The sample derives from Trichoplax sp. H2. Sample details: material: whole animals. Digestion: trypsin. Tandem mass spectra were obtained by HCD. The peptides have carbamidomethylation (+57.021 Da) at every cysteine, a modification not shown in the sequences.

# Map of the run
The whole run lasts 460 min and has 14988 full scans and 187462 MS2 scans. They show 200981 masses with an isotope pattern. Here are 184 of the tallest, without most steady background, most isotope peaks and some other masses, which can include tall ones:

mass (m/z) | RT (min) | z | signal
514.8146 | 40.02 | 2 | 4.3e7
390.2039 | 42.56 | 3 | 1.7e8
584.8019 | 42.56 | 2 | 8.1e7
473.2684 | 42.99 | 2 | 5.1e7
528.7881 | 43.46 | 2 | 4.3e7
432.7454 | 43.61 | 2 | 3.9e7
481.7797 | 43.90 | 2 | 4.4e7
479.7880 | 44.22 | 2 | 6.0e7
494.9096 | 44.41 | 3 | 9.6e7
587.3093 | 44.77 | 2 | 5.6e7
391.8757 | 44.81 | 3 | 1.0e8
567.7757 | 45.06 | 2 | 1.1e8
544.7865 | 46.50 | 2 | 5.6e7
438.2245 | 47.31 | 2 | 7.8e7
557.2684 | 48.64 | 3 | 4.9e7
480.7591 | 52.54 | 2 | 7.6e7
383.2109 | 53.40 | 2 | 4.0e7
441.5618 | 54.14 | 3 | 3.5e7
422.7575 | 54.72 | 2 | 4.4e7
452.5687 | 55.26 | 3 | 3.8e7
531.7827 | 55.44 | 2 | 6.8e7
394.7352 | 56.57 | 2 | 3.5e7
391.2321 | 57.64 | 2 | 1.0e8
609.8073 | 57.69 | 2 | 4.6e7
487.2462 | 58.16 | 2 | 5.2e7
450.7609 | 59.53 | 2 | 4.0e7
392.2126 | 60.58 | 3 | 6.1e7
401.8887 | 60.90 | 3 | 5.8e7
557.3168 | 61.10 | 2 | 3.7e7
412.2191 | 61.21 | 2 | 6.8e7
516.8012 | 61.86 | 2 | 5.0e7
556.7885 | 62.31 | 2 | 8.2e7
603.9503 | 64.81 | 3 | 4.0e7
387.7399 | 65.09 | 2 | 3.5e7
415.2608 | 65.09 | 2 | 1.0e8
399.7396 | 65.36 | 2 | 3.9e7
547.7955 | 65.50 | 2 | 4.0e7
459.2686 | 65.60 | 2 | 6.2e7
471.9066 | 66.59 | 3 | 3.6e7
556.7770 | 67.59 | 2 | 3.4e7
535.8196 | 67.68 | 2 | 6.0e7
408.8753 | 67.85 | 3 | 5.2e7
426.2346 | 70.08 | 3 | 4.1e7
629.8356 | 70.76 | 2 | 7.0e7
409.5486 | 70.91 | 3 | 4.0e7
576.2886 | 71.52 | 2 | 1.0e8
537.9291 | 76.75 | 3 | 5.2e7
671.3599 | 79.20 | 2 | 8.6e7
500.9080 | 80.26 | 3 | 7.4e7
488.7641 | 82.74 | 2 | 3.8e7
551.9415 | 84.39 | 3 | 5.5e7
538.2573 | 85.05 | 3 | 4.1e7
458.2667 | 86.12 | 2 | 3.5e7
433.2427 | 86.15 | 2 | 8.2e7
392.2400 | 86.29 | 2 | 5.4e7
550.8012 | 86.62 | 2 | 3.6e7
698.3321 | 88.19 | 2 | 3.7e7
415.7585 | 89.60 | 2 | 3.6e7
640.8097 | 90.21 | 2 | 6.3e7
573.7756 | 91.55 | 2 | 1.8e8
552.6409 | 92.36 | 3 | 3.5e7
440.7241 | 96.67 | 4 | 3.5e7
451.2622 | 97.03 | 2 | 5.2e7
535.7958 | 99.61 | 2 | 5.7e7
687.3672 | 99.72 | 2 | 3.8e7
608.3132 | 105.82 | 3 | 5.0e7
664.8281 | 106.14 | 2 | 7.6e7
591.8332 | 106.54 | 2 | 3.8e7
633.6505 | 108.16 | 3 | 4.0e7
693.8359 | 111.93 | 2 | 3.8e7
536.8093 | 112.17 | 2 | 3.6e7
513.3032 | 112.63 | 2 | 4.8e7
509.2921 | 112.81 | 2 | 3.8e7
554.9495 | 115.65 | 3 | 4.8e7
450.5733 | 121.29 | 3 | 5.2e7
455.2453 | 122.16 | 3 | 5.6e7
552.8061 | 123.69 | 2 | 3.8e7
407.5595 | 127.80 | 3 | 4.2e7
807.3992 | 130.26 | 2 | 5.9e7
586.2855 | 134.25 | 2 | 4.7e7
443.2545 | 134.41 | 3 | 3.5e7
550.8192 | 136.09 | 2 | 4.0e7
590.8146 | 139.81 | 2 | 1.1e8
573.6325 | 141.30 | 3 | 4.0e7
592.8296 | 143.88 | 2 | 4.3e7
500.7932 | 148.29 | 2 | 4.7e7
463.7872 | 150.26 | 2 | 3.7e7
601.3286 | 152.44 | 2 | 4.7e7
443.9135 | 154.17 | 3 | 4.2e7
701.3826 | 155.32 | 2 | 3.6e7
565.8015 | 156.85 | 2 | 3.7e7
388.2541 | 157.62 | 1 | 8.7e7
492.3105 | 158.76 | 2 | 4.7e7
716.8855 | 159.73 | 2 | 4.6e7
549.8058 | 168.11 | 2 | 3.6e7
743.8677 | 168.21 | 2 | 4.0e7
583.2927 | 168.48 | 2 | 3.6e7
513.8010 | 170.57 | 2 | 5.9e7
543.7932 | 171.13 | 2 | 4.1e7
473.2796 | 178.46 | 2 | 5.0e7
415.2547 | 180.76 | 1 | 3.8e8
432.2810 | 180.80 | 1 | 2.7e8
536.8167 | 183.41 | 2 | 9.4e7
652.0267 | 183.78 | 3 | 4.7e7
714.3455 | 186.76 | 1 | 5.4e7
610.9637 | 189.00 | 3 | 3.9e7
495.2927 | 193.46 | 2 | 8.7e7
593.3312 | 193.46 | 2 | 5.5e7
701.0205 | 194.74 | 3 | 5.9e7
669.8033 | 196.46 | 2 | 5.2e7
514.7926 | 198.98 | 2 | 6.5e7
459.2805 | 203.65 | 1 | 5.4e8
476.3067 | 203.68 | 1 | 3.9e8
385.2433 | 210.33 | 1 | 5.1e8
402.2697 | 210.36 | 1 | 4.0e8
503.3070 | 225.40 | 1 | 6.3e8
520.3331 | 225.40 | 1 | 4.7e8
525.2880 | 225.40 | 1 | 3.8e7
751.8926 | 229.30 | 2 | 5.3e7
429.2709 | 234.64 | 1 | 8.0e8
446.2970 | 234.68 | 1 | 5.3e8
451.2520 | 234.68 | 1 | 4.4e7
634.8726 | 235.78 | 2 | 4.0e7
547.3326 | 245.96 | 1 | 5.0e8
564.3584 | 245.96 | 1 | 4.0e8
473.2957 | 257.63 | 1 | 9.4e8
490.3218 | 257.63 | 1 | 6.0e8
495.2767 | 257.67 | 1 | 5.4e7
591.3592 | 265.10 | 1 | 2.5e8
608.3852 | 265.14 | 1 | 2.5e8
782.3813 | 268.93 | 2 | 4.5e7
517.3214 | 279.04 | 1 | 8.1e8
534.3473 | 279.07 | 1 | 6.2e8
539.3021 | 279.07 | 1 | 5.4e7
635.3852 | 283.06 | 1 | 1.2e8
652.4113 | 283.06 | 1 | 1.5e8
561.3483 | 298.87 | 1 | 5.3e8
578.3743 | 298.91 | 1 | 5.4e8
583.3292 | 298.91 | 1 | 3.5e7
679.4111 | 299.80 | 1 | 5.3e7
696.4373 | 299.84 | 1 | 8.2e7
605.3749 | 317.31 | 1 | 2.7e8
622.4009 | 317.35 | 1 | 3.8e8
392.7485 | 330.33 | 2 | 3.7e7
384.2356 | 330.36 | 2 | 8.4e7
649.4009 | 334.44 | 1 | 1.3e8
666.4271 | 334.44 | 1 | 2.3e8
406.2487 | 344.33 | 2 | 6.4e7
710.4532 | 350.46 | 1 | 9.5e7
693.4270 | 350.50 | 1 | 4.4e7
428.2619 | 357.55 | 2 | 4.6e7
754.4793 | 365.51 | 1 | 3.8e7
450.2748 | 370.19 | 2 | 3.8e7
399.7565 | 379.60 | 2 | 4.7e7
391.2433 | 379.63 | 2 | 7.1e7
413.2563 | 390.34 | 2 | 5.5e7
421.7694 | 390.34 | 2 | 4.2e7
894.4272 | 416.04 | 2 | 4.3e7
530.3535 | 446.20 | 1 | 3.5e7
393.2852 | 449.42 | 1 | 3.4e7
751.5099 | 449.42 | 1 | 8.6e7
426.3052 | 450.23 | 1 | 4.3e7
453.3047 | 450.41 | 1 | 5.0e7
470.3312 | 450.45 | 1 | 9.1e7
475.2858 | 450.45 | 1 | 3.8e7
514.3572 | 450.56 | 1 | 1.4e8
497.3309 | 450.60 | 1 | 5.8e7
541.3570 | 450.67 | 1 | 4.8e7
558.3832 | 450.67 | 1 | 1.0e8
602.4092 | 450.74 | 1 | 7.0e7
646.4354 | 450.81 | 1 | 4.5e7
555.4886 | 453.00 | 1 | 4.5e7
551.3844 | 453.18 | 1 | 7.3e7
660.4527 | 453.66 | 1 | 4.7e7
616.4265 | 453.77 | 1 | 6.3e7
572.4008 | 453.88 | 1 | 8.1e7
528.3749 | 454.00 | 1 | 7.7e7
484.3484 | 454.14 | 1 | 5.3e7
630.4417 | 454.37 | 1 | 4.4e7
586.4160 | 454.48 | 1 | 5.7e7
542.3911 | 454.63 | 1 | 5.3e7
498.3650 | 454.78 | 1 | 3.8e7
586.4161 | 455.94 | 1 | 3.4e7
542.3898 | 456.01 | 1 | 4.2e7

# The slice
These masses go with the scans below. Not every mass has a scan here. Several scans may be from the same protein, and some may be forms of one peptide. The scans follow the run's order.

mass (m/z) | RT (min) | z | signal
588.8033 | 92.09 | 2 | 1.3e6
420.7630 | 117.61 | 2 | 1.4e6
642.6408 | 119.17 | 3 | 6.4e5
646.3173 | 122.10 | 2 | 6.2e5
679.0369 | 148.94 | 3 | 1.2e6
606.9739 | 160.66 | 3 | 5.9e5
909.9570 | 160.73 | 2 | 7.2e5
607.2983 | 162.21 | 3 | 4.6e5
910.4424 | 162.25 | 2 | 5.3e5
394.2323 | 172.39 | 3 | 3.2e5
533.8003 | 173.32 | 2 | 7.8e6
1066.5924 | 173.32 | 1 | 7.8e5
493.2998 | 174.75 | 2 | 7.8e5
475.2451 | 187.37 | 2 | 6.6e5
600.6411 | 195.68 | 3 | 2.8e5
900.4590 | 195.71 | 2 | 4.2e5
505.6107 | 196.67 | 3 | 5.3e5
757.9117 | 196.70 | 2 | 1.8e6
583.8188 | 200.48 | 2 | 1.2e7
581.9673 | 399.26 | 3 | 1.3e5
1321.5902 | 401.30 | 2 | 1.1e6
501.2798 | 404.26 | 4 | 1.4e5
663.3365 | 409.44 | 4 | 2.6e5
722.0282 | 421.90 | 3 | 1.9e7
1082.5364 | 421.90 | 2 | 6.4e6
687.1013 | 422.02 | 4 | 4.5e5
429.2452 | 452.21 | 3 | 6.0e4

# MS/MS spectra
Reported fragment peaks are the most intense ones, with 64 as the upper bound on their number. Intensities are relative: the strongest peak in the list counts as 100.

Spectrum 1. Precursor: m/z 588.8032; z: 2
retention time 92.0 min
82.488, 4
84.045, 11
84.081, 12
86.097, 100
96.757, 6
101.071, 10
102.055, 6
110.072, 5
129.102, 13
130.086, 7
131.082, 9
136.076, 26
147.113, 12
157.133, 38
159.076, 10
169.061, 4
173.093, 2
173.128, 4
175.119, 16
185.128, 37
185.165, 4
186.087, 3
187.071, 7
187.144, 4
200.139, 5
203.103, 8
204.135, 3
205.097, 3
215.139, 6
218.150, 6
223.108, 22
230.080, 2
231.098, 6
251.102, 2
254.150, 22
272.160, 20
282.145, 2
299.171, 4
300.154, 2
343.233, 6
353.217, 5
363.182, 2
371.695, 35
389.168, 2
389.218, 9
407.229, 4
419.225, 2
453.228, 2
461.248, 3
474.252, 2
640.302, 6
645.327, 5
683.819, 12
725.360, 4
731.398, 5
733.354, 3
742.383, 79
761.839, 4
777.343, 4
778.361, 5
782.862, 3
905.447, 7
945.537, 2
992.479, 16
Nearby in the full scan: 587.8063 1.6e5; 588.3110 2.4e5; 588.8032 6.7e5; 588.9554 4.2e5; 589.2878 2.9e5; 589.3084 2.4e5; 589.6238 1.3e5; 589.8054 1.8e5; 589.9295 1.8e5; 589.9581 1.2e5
Ion assignments:
  175.12 y1
  645.33 y5
  742.38 y6
  371.70 y6++
  905.45 y7
  453.23 y7++
  992.48 y8
  185.13 b2
  272.16 b3
  725.36 y6-NH3
  363.18 y6-NH3++
  254.15 b3-H2O
  157.13 a2
  131.08 internal AS-CO
  159.08 internal AS
  223.11 internal SY-CO
  251.10 internal SY
  84.05 Imm-E-H2O
  86.10 Imm-L/I
  102.06 Imm-E
  136.08 Imm-Y
ID: LASYPNENLR [high, 99%]

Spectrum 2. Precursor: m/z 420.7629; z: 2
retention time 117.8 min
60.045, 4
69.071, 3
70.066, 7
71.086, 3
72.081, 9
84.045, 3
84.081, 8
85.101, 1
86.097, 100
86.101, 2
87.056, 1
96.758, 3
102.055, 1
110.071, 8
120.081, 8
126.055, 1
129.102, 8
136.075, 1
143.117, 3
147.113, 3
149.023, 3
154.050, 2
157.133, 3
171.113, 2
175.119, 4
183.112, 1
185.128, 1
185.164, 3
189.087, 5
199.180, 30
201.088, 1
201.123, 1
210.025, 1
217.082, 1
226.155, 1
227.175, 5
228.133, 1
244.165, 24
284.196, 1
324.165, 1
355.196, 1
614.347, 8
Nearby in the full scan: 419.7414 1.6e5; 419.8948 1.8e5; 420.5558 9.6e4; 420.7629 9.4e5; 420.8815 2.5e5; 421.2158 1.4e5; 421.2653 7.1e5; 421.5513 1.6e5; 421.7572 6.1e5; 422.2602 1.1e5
Ion assignments:
  147.11 y1
  244.17 y2
  614.35 y6
  227.18 b2
  284.20 b3
  129.10 y1-H2O
  226.16 y2-H2O
  355.20 y3-H2O
  199.18 a2
  143.12 internal IG-CO
  157.13 internal LA-CO
  171.11 internal IG
  185.13 internal LA
  201.09 internal AE
  70.07 Imm-P
  84.05 Imm-E-H2O
  84.08 Imm-K-NH3
  86.10 Imm-L/I
  102.06 Imm-E
ID: IIGLAEPK [fairly high, 95%]

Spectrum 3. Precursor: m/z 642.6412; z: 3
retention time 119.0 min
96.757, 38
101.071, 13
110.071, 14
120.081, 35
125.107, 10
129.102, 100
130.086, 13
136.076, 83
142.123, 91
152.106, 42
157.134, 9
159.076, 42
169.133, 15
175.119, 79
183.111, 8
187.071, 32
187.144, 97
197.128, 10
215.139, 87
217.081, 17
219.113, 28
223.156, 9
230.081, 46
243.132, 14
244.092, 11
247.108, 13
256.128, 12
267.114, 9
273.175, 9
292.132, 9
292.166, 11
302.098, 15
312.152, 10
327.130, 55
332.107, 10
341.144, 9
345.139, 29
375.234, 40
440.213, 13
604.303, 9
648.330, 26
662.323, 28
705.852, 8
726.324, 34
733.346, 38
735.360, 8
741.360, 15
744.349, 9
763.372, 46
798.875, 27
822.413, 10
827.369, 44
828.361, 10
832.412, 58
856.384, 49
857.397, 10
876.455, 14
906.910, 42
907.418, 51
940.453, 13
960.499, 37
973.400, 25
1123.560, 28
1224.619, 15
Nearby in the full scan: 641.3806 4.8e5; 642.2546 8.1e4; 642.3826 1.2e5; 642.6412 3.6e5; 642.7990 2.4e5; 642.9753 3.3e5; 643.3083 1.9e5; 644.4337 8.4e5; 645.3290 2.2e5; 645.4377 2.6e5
Ion assignments:
  175.12 y1
  375.23 y3
  604.30 y5
  733.35 y6
  832.41 y7
  960.50 y8
  1123.56 y9
  1224.62 y10
  648.33 y11++
  705.85 y12++
  741.36 y13++
  798.88 y14++
  856.38 y15++
  906.91 y16++
  215.14 b2
  197.13 b2-H2O
  312.15 b3-H2O
  187.14 a2
  159.08 internal DA-CO
  187.07 internal DA
  217.08 internal TD
  244.09 internal EN
  292.17 internal YK
  302.10 internal DDA
  332.11 internal TDD
  136.08 Imm-Y
  907.42 y16++ M+1
ID: LTDDADATYKVENDSLR [high, 99%]

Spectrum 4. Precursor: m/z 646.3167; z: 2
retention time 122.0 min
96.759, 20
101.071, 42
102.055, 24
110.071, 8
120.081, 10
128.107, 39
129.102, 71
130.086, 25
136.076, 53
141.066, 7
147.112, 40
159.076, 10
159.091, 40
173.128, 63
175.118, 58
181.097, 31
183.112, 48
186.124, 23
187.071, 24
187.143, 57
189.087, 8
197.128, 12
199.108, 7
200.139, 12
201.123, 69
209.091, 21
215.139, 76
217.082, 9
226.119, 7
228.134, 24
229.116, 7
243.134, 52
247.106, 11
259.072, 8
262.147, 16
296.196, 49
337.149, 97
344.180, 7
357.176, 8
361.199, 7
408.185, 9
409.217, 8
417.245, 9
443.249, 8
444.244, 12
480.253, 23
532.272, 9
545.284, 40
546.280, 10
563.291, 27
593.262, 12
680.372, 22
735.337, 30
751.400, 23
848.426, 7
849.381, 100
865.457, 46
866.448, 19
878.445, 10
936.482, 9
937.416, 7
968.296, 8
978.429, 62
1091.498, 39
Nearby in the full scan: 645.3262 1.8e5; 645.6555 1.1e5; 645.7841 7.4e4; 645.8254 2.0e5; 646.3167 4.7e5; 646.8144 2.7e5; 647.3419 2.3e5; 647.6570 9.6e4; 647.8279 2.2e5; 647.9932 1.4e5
Ion assignments:
  175.12 y1
  361.20 y2
  563.29 y4
  735.34 y6
  849.38 y7
  978.43 y8
  1091.50 y9
  201.12 b2
  443.25 b4
  545.28 y4-H2O
  183.11 b2-H2O
  296.20 b3-H2O
  173.13 a2
  344.18 internal TLE
  357.18 internal LEN
  102.06 Imm-E
  159.09 Imm-W
ID: VTLENGDTTWR [high, 99%]

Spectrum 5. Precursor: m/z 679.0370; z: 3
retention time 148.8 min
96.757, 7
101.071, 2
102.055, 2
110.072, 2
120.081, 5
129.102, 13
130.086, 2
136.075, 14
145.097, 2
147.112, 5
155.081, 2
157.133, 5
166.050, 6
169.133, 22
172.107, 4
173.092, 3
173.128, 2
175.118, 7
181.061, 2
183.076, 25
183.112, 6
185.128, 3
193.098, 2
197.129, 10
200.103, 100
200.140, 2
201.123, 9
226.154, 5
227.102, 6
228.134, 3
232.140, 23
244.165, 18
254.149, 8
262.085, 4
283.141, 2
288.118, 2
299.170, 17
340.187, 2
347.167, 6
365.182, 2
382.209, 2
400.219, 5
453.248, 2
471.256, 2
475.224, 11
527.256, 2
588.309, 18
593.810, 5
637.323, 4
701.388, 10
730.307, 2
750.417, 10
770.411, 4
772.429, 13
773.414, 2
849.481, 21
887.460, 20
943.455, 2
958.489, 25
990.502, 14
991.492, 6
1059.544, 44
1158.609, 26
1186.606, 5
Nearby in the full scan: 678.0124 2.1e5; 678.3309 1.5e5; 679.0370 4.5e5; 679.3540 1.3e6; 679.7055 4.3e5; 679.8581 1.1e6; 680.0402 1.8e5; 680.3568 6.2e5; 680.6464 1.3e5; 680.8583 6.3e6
Ion assignments:
  147.11 y1
  244.17 y2
  770.41 y7
  990.50 y9
  1186.61 y11
  593.81 y11++
  226.15 b2
  637.32 b6
  750.42 b7
  849.48 b8
  129.10 y1-H2O
  130.09 y1-NH3
  887.46 b17-H2O++
  254.15 internal PVG
  283.14 internal PAN
  340.19 internal PEL
  101.07 Imm-Q
  102.06 Imm-E
  136.08 Imm-Y
ID: KPANPELVPVGYANQNVPK [fairly high, 90%]
Further peaks fit a co-eluting peptide: AQVTADAILQDGR (2+, m/z 679.36): y1 175.12, b2 200.10, y2 232.14, b3 299.17, y3 347.17, b4 400.22, b5 471.26, y4 475.22, y5 588.31, y6 701.39, y7 772.43, y9 958.49, y10 1059.54, y11 1158.61

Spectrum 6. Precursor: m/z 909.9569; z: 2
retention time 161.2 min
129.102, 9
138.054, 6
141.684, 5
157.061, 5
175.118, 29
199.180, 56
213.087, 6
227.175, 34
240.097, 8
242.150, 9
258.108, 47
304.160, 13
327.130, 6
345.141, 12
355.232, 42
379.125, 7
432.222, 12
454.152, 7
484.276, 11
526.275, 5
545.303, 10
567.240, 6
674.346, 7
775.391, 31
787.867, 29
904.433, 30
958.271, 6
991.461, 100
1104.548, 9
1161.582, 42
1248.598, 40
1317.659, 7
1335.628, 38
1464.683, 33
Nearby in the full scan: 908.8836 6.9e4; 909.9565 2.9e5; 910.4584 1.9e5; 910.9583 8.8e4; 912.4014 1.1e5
Ion assignments:
  175.12 y1
  304.16 y2
  432.22 y3
  545.30 y4
  674.35 y5
  775.39 y6
  904.43 y7
  991.46 y8
  1104.55 y9
  1161.58 y10
  1248.60 y11
  1335.63 y12
  1464.68 y13
  227.18 b2
  355.23 b3
  484.28 b4
  787.87 y14-H2O++
  199.18 a2
  240.10 internal QE-H2O
  242.15 internal LQ
  258.11 internal QE
  327.13 internal QES-H2O
  345.14 internal QES
ID: LLQESSGLSETELQER [high, 99%]

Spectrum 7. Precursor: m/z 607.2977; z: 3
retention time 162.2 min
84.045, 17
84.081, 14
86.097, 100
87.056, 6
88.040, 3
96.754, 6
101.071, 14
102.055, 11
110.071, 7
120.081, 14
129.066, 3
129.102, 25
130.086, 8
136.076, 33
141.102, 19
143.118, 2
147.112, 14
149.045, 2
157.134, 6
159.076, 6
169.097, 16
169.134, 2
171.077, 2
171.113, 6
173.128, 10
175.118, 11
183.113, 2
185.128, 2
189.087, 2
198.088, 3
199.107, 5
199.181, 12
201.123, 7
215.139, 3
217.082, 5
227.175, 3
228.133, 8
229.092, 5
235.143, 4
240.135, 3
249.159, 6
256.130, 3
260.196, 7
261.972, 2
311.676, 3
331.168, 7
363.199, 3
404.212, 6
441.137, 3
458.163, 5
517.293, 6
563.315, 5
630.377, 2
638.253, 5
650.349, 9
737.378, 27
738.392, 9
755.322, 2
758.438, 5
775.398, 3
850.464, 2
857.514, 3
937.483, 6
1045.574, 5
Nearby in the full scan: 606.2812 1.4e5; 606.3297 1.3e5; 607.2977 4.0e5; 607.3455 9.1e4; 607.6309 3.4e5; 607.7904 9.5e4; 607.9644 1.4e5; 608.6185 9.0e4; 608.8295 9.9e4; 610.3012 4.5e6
Ion assignments:
  175.12 y1
  363.20 y3
  563.32 y5
  650.35 y6
  737.38 y7
  850.46 y8
  937.48 y9
  229.09 b2
  458.16 b4
  755.32 b7
  441.14 b4-NH3
  638.25 b6-H2O
  87.06 a1
  84.05 Imm-Q-NH3
  86.10 Imm-L/I
  88.04 Imm-D
  101.07 Imm-Q
ID: NNNDPTVQSISSSLSTR [high, 99%]

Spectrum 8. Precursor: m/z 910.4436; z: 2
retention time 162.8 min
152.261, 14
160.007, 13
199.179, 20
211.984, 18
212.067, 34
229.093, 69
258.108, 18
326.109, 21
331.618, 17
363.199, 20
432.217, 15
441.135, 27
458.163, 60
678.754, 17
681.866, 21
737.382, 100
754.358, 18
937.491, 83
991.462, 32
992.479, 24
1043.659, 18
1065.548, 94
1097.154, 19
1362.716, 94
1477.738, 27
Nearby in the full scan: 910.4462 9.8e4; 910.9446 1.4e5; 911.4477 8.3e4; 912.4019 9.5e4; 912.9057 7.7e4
Same neutral mass as scan 7, in a different charge state. The peaks in common include scan 7's b2, b4, y3, y7 and y9.
Ion assignments:
  363.20 y3
  737.38 y7
  937.49 y9
  1065.55 y10
  1362.72 y13
  681.87 y13++
  1477.74 y14
  229.09 b2
  458.16 b4
  212.07 b2-NH3
  326.11 b3-NH3
  441.14 b4-NH3
ID: NNNDPTVQSISSSLSTR [fairly high, 90%]

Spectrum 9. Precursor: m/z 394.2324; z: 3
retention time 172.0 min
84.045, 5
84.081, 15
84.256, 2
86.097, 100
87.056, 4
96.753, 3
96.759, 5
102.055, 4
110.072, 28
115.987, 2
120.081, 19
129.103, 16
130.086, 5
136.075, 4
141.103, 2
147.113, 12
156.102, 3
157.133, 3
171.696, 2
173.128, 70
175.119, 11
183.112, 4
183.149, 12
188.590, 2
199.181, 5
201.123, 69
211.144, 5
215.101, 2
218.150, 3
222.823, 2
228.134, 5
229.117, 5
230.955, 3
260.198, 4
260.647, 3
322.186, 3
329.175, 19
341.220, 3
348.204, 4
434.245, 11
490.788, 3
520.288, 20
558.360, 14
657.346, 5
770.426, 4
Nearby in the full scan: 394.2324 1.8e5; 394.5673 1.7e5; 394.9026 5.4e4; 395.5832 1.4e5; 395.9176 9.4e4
Ion assignments:
  175.12 y1
  322.19 y2
  520.29 y4
  260.65 y4++
  657.35 y5
  329.18 y5++
  770.43 y6
  434.25 y7++
  490.79 y8++
  201.12 b2
  183.11 b2-H2O
  173.13 a2
  183.15 internal LP-CO
  211.14 internal LP
  348.20 internal PIH
  86.10 Imm-L/I
  110.07 Imm-H
  120.08 Imm-F
ID: SILPIHPTFR [high, 99%]

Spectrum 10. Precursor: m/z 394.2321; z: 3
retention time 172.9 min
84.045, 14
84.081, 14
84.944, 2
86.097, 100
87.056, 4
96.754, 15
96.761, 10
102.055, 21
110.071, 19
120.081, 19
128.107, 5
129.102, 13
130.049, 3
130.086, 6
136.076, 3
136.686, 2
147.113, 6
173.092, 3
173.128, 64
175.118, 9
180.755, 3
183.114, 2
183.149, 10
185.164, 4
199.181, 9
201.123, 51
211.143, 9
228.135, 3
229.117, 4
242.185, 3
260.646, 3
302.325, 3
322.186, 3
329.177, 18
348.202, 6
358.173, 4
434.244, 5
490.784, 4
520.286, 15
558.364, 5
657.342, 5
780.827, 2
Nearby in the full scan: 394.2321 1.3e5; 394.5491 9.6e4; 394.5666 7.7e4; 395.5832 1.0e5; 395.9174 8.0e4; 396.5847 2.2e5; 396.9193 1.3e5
Same precursor as scan 9. Recurring here: scan 9's y1, y2, y4, y4++, y5, y5++, y7++ and y8++.
Ion assignments:
  175.12 y1
  322.19 y2
  520.29 y4
  260.65 y4++
  657.34 y5
  329.18 y5++
  434.24 y7++
  490.78 y8++
  201.12 b2
  183.11 b2-H2O
  173.13 a2
  183.15 internal LP-CO
  211.14 internal LP
  348.20 internal PIH
  86.10 Imm-L/I
  110.07 Imm-H
  120.08 Imm-F
ID: SILPIHPTFR [high, 99%]

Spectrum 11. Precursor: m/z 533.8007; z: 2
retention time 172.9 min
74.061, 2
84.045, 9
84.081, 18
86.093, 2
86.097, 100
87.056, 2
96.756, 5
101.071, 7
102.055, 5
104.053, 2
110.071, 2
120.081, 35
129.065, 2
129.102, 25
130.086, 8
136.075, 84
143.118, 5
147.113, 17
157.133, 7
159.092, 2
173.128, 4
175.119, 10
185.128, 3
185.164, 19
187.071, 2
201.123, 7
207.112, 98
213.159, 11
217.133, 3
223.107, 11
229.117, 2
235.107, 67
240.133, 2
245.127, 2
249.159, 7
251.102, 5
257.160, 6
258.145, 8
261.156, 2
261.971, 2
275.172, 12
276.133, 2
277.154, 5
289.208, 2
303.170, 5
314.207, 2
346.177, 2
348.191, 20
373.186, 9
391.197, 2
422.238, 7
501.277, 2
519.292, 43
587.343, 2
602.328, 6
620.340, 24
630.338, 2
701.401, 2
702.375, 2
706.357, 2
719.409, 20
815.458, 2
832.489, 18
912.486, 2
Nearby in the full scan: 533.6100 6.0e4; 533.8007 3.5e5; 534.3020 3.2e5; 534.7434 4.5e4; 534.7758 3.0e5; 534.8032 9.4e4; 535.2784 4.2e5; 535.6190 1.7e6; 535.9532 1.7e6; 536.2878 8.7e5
Ion assignments:
  147.11 y1
  275.17 y2
  422.24 y3
  519.29 y4
  620.34 y5
  719.41 y6
  832.49 y7
  235.11 b2
  348.19 b3
  129.10 y1-H2O
  130.09 y1-NH3
  257.16 y2-H2O
  258.15 y2-NH3
  501.28 y4-H2O
  602.33 y5-H2O
  701.40 y6-H2O
  702.38 y6-NH3
  815.46 y7-NH3
  207.11 a2
  173.13 internal VT-CO
  185.16 internal LV-CO
  201.12 internal VT
  213.16 internal LV
  217.13 internal PF-CO
  245.13 internal PF
  249.16 internal YL-CO
  276.13 internal FQ
  277.15 internal YL
  314.21 internal LVT
  346.18 internal TPF
  373.19 internal PFQ
  74.06 Imm-T
  84.05 Imm-Q-NH3
  84.08 Imm-K-NH3
  86.10 Imm-L/I
  101.07 Imm-Q
  120.08 Imm-F
  136.08 Imm-Y
ID: AYLVTPFQK [high, 99%]

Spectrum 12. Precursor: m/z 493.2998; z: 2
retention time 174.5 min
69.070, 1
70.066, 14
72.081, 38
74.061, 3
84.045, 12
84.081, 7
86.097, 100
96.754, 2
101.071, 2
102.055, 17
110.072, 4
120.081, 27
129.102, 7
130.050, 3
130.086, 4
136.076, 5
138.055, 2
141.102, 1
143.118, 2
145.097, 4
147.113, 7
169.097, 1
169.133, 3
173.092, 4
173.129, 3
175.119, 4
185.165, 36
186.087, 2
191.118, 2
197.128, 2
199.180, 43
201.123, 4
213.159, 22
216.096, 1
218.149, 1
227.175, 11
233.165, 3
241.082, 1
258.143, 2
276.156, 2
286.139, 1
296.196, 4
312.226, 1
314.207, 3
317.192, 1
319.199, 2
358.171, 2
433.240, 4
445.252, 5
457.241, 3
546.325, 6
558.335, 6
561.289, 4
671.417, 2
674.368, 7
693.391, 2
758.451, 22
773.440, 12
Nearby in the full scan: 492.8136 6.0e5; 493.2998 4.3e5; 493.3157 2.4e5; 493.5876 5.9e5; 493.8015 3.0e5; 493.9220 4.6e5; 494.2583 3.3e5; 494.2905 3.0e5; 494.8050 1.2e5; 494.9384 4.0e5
Ion assignments:
  147.11 y1
  276.16 y2
  561.29 y5
  674.37 y6
  773.44 y7
  213.16 b2
  312.23 b3
  129.10 y1-H2O
  130.09 y1-NH3
  258.14 y2-H2O
  185.17 a2
  286.14 internal LDG
  72.08 Imm-V
  84.05 Imm-E-H2O
  84.08 Imm-K-NH3
  86.10 Imm-L/I
  102.06 Imm-E
ID: VLVLDGIEK [high, 99%]
Further peaks fit a co-eluting peptide: LISLIQAAR (2+, m/z 492.81): y1 175.12, b2 227.18, b3 314.21, y3 317.19, y4 445.25, y5 558.34, y6 671.42, y7 758.45

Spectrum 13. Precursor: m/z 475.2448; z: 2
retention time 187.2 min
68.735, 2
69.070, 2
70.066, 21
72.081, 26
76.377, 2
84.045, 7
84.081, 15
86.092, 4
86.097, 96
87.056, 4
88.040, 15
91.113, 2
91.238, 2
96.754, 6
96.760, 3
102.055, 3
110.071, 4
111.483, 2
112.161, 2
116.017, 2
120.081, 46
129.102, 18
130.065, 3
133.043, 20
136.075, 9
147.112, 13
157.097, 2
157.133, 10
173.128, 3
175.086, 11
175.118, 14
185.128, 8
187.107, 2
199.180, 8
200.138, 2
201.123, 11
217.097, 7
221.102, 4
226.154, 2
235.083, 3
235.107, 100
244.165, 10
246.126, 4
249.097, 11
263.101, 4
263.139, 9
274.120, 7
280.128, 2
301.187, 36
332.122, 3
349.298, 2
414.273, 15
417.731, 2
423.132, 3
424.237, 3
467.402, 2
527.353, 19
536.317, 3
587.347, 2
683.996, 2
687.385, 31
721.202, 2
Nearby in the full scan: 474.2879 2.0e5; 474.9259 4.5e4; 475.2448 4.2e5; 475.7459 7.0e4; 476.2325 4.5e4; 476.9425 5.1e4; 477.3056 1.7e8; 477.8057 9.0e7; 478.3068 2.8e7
Ion assignments:
  147.11 y1
  244.17 y2
  301.19 y3
  414.27 y4
  527.35 y5
  687.39 y6
  417.73 y7++
  263.10 b2
  423.13 b3
  129.10 y1-H2O
  226.15 y2-H2O
  88.04 a1
  235.11 a2
  246.13 internal CL-CO
  274.12 internal CL
  70.07 Imm-P
  84.08 Imm-K-NH3
  86.10 Imm-L/I
  120.08 Imm-F
  133.04 Imm-C(cam)
ID: DFCLIGPK [high, 99%]

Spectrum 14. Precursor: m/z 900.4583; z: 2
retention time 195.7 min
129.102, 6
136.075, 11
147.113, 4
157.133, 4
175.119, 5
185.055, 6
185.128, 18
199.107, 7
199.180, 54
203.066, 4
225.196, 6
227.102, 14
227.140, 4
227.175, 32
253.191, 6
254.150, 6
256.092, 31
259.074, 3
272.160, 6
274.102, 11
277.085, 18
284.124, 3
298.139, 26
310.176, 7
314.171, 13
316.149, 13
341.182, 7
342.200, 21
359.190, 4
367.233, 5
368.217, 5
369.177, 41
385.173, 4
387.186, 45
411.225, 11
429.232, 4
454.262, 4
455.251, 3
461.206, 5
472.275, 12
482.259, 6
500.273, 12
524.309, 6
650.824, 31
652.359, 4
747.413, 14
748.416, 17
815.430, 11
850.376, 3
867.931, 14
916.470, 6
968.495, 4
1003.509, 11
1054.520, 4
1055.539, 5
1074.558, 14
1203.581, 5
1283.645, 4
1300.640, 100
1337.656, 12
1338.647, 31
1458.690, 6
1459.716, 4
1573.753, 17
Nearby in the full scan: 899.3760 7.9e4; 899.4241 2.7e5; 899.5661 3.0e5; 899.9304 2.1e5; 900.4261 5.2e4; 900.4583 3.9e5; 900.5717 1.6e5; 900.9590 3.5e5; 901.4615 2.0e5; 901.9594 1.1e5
Ion assignments:
  147.11 y1
  310.18 y2
  524.31 y4
  652.36 y5
  815.43 y6
  916.47 y7
  1003.51 y8
  1074.56 y9
  1203.58 y10
  1300.64 y11
  650.82 y11++
  1458.69 y13
  1573.75 y14
  227.18 b2
  342.20 b3
  429.23 b4
  500.27 b5
  129.10 y1-H2O
  411.23 b4-H2O
  482.26 b5-H2O
  199.18 a2
  472.28 a5
  185.06 internal DS-H2O
  199.11 internal PE-CO
  203.07 internal DS
  227.10 internal PE
  256.09 internal DSA-H2O
  274.10 internal DSA
  298.14 internal APE
  316.15 internal LDS
  369.18 internal APEA
  385.17 internal SAPE
  387.19 internal LDSA
  136.08 Imm-Y
ID: ILDSAPEASTYQTLYK [high, 99%]
Further peaks fit a co-eluting peptide: LAEM[Oxidation]PADSGYPAYLGAR (2+, m/z 899.43): y1 175.12, b2 185.13, b3 314.17, b4 461.21, y7 747.41, y13 1337.66

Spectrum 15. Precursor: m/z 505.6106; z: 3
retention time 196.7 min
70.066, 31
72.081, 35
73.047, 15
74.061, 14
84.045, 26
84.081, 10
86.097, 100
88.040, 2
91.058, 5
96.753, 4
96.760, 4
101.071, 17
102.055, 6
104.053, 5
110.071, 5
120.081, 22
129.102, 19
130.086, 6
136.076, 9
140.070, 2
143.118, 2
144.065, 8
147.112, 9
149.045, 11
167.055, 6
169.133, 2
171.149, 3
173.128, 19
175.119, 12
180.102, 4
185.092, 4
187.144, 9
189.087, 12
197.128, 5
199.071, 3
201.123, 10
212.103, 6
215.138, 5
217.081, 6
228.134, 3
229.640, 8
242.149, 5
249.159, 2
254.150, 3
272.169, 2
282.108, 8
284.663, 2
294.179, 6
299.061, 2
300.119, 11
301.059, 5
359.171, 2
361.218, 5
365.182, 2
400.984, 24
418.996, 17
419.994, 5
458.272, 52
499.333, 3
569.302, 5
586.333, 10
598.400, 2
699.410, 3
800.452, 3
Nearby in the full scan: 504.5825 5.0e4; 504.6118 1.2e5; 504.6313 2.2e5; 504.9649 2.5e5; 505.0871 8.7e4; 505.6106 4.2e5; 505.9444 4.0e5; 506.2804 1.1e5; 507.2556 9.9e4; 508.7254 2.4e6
Ion assignments:
  175.12 y1
  361.22 y3
  458.27 y4
  229.64 y4++
  586.33 y5
  699.41 y6
  800.45 y7
  217.08 b2
  569.30 y5-NH3
  284.66 y5-H2O++
  199.07 b2-H2O
  300.12 b3-H2O
  88.04 a1
  189.09 a2
  173.13 internal TV-CO
  185.09 internal PS
  187.14 internal LT-CO
  197.13 internal LT-H2O
  201.12 internal TV
  215.14 internal LT
  228.13 internal VQ
  242.15 internal LQ
  70.07 Imm-P
  72.08 Imm-V
  74.06 Imm-T
  84.05 Imm-Q-NH3
  86.10 Imm-L/I
  101.07 Imm-Q
ID: DTTVQGLTLQPSVR [high, 99%]

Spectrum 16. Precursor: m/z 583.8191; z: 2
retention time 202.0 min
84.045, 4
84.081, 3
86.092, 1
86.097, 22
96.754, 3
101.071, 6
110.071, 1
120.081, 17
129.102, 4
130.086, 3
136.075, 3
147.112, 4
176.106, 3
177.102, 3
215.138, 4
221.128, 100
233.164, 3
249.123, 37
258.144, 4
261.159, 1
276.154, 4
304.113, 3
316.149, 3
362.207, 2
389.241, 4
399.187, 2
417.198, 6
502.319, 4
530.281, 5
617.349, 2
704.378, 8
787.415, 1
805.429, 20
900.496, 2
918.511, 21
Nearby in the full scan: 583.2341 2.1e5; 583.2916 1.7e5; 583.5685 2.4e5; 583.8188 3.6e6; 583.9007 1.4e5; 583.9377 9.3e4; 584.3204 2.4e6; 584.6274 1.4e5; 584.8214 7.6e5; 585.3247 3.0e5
Ion assignments:
  147.11 y1
  276.15 y2
  389.24 y3
  502.32 y4
  617.35 y5
  704.38 y6
  805.43 y7
  918.51 y8
  249.12 b2
  362.21 b3
  129.10 y1-H2O
  130.09 y1-NH3
  258.14 y2-H2O
  787.42 y7-H2O
  900.50 y8-H2O
  221.13 a2
  215.14 internal LT
  233.16 internal FL-CO
  261.16 internal FL
  304.11 internal TSD
  316.15 internal SDL
  417.20 internal LTSD
  84.05 Imm-E-H2O
  84.08 Imm-K-NH3
  86.10 Imm-L/I
  120.08 Imm-F
ID: TFLTSDLIEK [high, 99%]

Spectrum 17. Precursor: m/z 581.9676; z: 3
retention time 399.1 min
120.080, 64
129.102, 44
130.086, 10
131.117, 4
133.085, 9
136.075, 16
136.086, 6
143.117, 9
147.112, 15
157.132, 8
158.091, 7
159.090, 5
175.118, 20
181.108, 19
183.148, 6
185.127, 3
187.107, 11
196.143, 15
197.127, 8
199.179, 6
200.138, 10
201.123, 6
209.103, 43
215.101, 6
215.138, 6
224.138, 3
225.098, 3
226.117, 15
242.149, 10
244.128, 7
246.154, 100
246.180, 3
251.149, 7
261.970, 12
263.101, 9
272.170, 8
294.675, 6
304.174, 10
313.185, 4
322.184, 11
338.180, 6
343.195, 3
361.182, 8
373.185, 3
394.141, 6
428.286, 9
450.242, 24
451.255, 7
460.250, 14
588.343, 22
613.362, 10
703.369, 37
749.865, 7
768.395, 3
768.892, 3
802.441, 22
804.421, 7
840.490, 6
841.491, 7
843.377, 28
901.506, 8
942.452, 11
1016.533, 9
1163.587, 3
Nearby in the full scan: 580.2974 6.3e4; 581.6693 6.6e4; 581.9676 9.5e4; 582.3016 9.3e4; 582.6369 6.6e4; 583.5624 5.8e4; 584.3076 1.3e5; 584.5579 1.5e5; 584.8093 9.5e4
Ion assignments:
  175.12 y1
  246.15 y2
  361.18 y3
  460.25 y4
  588.34 y5
  294.68 y5++
  703.37 y6
  802.44 y7
  901.51 y8
  451.26 y8++
  1016.53 y9
  1163.59 y10
  768.40 y13++
  209.10 b2
  322.18 b3
  450.24 b4
  843.38 b7
  942.45 b8
  749.87 b13++
  158.09 y1-NH3
  304.17 b3-H2O
  181.11 a2
  157.13 internal AL-CO
  185.13 internal AL
  187.11 internal DV-CO
  215.10 internal DV
  242.15 internal LQ
  244.13 internal DK
  263.10 internal FD
  313.19 internal ALQ
  343.20 internal VDK
  394.14 internal MFD
  120.08 Imm-F
  768.89 y13++ M+1
ID: HALQMFDVVDKVDAR [high, 99%]

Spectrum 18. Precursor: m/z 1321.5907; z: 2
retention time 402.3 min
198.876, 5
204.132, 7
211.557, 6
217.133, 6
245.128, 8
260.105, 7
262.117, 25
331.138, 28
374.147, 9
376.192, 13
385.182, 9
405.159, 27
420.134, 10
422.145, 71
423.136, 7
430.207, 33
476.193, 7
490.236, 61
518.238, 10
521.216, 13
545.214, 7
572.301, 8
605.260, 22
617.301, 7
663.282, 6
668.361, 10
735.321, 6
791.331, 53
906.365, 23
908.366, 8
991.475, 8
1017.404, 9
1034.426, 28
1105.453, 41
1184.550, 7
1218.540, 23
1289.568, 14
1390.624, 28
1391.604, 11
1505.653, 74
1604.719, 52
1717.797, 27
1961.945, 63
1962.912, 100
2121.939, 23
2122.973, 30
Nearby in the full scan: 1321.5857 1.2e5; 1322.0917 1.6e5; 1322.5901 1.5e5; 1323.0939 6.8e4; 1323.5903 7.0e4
Ion assignments:
  376.19 y3
  490.24 y4
  605.26 y5
  791.33 y6
  906.37 y7
  1034.43 y8
  1105.45 y9
  1218.54 y10
  1289.57 y11
  1390.62 y12
  1505.65 y13
  1604.72 y14
  1717.80 y15
  1961.95 y17
  2121.94 y18
  262.12 b2
  422.15 b3
  521.22 b4
  1017.40 y8-NH3
  217.13 internal PF-CO
  245.13 internal PF
  260.11 internal CV
  374.15 internal NCV
  405.16 internal CPF
  420.13 internal CVC
  518.24 internal CPFL
  572.30 internal PFLVD
ID: FNCVCPFLVDTALAQDWDNSNR [high, 99%]

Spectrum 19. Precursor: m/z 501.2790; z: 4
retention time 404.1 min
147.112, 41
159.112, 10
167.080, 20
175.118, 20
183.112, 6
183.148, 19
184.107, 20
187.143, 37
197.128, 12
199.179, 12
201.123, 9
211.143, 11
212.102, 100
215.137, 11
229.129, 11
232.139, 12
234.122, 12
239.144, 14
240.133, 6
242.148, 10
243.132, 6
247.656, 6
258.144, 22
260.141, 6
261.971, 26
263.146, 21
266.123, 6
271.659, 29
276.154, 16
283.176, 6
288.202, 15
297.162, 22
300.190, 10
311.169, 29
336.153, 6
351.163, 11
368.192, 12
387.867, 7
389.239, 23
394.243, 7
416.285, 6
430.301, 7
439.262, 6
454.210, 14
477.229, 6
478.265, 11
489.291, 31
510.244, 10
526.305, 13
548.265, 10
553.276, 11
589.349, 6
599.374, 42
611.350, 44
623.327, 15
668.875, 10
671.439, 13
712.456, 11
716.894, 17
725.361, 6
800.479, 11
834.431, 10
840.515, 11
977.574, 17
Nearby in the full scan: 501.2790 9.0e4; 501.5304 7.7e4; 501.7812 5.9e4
Ion assignments:
  147.11 y1
  477.23 y5
  548.27 y6
  266.12 y6-NH3++
  439.26 b10-H2O++
ID: GKGGVVVNLASVAGLMAGEGSK isolated at M+1 [very low, 30%]; something else [medium, 70%]

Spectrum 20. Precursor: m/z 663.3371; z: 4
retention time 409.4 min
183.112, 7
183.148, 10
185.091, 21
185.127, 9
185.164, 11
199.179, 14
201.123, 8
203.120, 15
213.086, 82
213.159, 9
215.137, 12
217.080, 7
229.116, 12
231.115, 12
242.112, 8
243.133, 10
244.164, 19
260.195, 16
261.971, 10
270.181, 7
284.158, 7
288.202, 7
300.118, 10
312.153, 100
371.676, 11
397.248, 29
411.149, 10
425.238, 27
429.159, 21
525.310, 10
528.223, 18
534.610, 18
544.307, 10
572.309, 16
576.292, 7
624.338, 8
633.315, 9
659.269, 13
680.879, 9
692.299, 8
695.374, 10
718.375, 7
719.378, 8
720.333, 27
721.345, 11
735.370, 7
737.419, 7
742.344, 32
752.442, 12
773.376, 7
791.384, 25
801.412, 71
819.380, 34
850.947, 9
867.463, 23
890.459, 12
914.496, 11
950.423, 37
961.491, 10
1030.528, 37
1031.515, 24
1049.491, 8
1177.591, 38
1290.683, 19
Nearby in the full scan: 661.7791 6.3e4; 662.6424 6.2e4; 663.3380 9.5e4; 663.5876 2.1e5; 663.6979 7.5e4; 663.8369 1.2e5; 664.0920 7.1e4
Ion assignments:
  260.20 y2
  397.25 y3
  525.31 y4
  752.44 y6
  867.46 y7
  1030.53 y8
  1177.59 y9
  1290.68 y10
  695.37 y11++
  801.41 y13++
  534.61 y13+++
  850.95 y14++
  819.38 b7
  950.42 b8
  1049.49 b9
  791.38 a7
  300.12 internal PDS
  312.15 internal VPD
  425.24 internal PDVL
  429.16 internal PDSE
  528.22 internal PDSEV
  659.27 internal PDSEVM
  735.37 internal PDVLFY
ID: YKPDSEVMVPDVLFYDNLQHIK [high, 99%]

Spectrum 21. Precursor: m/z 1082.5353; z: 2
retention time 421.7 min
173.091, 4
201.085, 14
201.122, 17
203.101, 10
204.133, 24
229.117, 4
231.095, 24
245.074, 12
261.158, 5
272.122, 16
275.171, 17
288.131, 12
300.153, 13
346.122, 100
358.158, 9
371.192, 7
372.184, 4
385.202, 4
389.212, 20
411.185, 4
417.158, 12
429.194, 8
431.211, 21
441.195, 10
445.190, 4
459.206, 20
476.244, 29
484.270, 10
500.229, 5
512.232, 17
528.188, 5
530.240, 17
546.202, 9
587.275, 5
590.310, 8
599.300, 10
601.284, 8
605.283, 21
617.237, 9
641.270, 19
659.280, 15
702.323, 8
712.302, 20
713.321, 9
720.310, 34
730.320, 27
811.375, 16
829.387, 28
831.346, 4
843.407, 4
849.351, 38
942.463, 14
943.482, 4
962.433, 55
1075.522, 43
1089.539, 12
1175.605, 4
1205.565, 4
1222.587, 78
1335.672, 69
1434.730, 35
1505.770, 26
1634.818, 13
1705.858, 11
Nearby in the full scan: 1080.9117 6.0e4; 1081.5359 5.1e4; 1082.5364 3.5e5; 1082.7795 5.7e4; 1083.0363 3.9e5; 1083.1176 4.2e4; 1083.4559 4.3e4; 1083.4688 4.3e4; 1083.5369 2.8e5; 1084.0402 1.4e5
Ion assignments:
  204.13 y2
  275.17 y3
  389.21 y4
  476.24 y5
  605.28 y6
  720.31 y7
  849.35 y8
  962.43 y9
  1075.52 y10
  1222.59 y11
  1335.67 y12
  1434.73 y13
  1505.77 y14
  1634.82 y15
  1705.86 y16
  231.10 b2
  346.12 b3
  459.21 b4
  530.24 b5
  659.28 b6
  730.32 b7
  829.39 b8
  942.46 b9
  1089.54 b10
  372.18 y4-NH3
  587.28 y6-H2O
  831.35 y8-H2O
  1205.57 y11-NH3
  441.20 b4-H2O
  512.23 b5-H2O
  641.27 b6-H2O
  712.30 b7-H2O
  811.38 b8-H2O
  203.10 a2
  431.21 a4
  702.32 a7
  173.09 internal AE-CO
  201.09 internal AE
  201.12 internal DI-CO
  229.12 internal DI
  245.07 internal ED
  261.16 internal IF
  272.12 internal AEA
  300.15 internal DIA
  358.16 internal EDI
  371.19 internal AEAV
  385.20 internal IAEA
  429.19 internal EDIA
ID: TEDIAEAVIFLIEDESNAGK [high, 99%]

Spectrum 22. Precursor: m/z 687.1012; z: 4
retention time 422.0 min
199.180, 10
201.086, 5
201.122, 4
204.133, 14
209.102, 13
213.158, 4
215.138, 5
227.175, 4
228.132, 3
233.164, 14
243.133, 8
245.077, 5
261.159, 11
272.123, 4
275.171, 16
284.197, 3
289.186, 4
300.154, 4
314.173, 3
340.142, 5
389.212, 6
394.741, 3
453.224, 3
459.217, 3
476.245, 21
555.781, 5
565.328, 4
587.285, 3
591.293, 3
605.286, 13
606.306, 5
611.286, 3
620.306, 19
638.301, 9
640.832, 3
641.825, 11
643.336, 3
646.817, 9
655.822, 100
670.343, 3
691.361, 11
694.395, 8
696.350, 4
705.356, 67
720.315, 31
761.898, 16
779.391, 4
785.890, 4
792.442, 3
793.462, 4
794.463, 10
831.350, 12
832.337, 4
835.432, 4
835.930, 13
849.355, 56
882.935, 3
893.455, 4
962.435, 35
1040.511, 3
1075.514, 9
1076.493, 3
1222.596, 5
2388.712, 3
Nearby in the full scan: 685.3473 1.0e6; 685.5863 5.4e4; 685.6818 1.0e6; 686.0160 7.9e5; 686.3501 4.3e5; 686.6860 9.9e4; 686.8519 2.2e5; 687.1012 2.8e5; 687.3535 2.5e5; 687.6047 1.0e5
Ion assignments:
  204.13 y2
  275.17 y3
  389.21 y4
  476.25 y5
  605.29 y6
  720.32 y7
  849.36 y8
  962.44 y9
  1075.51 y10
  1222.60 y11
  209.10 b2
  340.14 b3
  453.22 b4
  555.78 b10++
  620.31 b11++
  655.82 b12++
  705.36 b13++
  761.90 b14++
  835.43 b15++
  459.22 y5-NH3
  831.35 y8-H2O
  646.82 b12-H2O++
  696.35 b13-H2O++
  199.18 internal LI-CO
  201.09 internal AE
  213.16 internal VI
  215.14 internal IE-CO
  227.18 internal LI
  233.16 internal IF-CO
  243.13 internal IE
  245.08 internal ED
  261.16 internal IF
  272.12 internal AEA
  284.20 internal AVI
  300.15 internal DIA
  835.93 b15++ M+1
ID: AHMLKTEDIAEAVIFLIEDESNAGK isolated at M+1 [high, 99%]

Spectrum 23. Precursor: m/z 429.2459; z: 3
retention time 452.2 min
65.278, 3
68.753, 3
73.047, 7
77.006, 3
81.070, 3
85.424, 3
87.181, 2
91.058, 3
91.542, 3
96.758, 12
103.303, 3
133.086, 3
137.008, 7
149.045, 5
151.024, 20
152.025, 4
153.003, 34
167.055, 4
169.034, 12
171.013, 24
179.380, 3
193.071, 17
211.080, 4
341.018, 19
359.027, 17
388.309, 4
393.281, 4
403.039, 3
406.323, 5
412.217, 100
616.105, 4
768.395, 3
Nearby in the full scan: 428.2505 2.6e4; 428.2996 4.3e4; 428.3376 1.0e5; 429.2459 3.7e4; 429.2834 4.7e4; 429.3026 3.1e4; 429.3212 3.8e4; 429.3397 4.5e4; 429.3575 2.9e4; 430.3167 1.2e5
Ion assignments:
  412.22 b4
ID: LNPSTLMILQR [very low, 30%]; something else [medium, 70%]

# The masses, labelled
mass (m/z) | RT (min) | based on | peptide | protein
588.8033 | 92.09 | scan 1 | LASYPNENLR | von Willebrand factor A domain-containing protein 8 (B3RLQ7)
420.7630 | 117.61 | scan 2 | IIGLAEPK | von Willebrand factor A domain-containing protein 8 (B3RLQ7)
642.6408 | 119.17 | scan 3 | LTDDADATYKVENDSLR | von Willebrand factor A domain-containing protein 8 (B3RLQ7)
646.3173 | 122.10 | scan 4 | VTLENGDTTWR | von Willebrand factor A domain-containing protein 8 (B3RLQ7)
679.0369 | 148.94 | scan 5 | KPANPELVPVGYANQNVPK | von Willebrand factor A domain-containing protein 8 (B3RLQ7)
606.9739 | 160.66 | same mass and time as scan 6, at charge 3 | LLQESSGLSETELQER | von Willebrand factor A domain-containing protein 8 (B3RLQ7)
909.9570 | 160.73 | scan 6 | LLQESSGLSETELQER | von Willebrand factor A domain-containing protein 8 (B3RLQ7)
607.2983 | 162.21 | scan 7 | NNNDPTVQSISSSLSTR | von Willebrand factor A domain-containing protein 8 (B3RLQ7)
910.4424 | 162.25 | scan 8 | NNNDPTVQSISSSLSTR | von Willebrand factor A domain-containing protein 8 (B3RLQ7)
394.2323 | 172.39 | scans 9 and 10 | SILPIHPTFR | von Willebrand factor A domain-containing protein 8 (B3RLQ7)
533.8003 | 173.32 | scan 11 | AYLVTPFQK | 15-hydroxyprostaglandin dehydrogenase [NAD(+)] (B3RVY5)
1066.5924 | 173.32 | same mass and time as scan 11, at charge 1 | AYLVTPFQK | 15-hydroxyprostaglandin dehydrogenase [NAD(+)] (B3RVY5)
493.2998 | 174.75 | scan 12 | VLVLDGIEK | von Willebrand factor A domain-containing protein 8 (B3RLQ7)
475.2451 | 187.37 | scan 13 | DFCLIGPK | von Willebrand factor A domain-containing protein 8 (B3RLQ7)
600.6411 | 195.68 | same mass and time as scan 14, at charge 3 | ILDSAPEASTYQTLYK | von Willebrand factor A domain-containing protein 8 (B3RLQ7)
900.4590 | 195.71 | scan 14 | ILDSAPEASTYQTLYK | von Willebrand factor A domain-containing protein 8 (B3RLQ7)
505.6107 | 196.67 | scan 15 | DTTVQGLTLQPSVR | von Willebrand factor A domain-containing protein 8 (B3RLQ7)
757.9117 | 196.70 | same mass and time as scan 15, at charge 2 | DTTVQGLTLQPSVR | von Willebrand factor A domain-containing protein 8 (B3RLQ7)
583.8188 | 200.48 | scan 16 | TFLTSDLIEK | 15-hydroxyprostaglandin dehydrogenase [NAD(+)] (B3RVY5)
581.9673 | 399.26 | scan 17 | HALQMFDVVDKVDAR | von Willebrand factor A domain-containing protein 8 (B3RLQ7)
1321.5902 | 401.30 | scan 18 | FNCVCPFLVDTALAQDWDNSNR | 15-hydroxyprostaglandin dehydrogenase [NAD(+)] (B3RVY5)
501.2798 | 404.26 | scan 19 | GKGGVVVNLASVAGLMAGEGSK isolated at M+1 (only a guess) | 15-hydroxyprostaglandin dehydrogenase [NAD(+)] (B3RVY5), if the peptide is right
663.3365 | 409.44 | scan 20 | YKPDSEVMVPDVLFYDNLQHIK | von Willebrand factor A domain-containing protein 8 (B3RLQ7)
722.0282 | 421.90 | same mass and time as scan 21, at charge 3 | TEDIAEAVIFLIEDESNAGK | 15-hydroxyprostaglandin dehydrogenase [NAD(+)] (B3RVY5)
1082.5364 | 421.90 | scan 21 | TEDIAEAVIFLIEDESNAGK | 15-hydroxyprostaglandin dehydrogenase [NAD(+)] (B3RVY5)
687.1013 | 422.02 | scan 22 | AHMLKTEDIAEAVIFLIEDESNAGK isolated at M+1 | 15-hydroxyprostaglandin dehydrogenase [NAD(+)] (B3RVY5)
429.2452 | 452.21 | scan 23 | LNPSTLMILQR (only a guess) | von Willebrand factor A domain-containing protein 8 (B3RLQ7), if the peptide is right

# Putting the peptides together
- Scans 1, 2, 3, 4, 5, 6, 7, 8, 9, 10, 12, 13, 14, 15, 17 and 20: 14 peptides of von Willebrand factor A domain-containing protein 8 (TRIADDRAFT_52086, B3RLQ7, Trichoplax adhaerens). These scans cover residues 48-66, 151-159, 303-318, 336-350, 421-428, 466-476, 531-564, 625-641, 650-659, 693-709, 718-739 and 787-800 of its 1828 residues. Scan 23 may belong here too.
- Scans 11, 16, 18, 21 and 22: 5 peptides of 15-hydroxyprostaglandin dehydrogenase [NAD(+)] (TRIADDRAFT_37607, B3RVY5, Trichoplax adhaerens). These scans cover residues 178-209 and 212-245 of its 257 residues. Scan 19 may belong here too.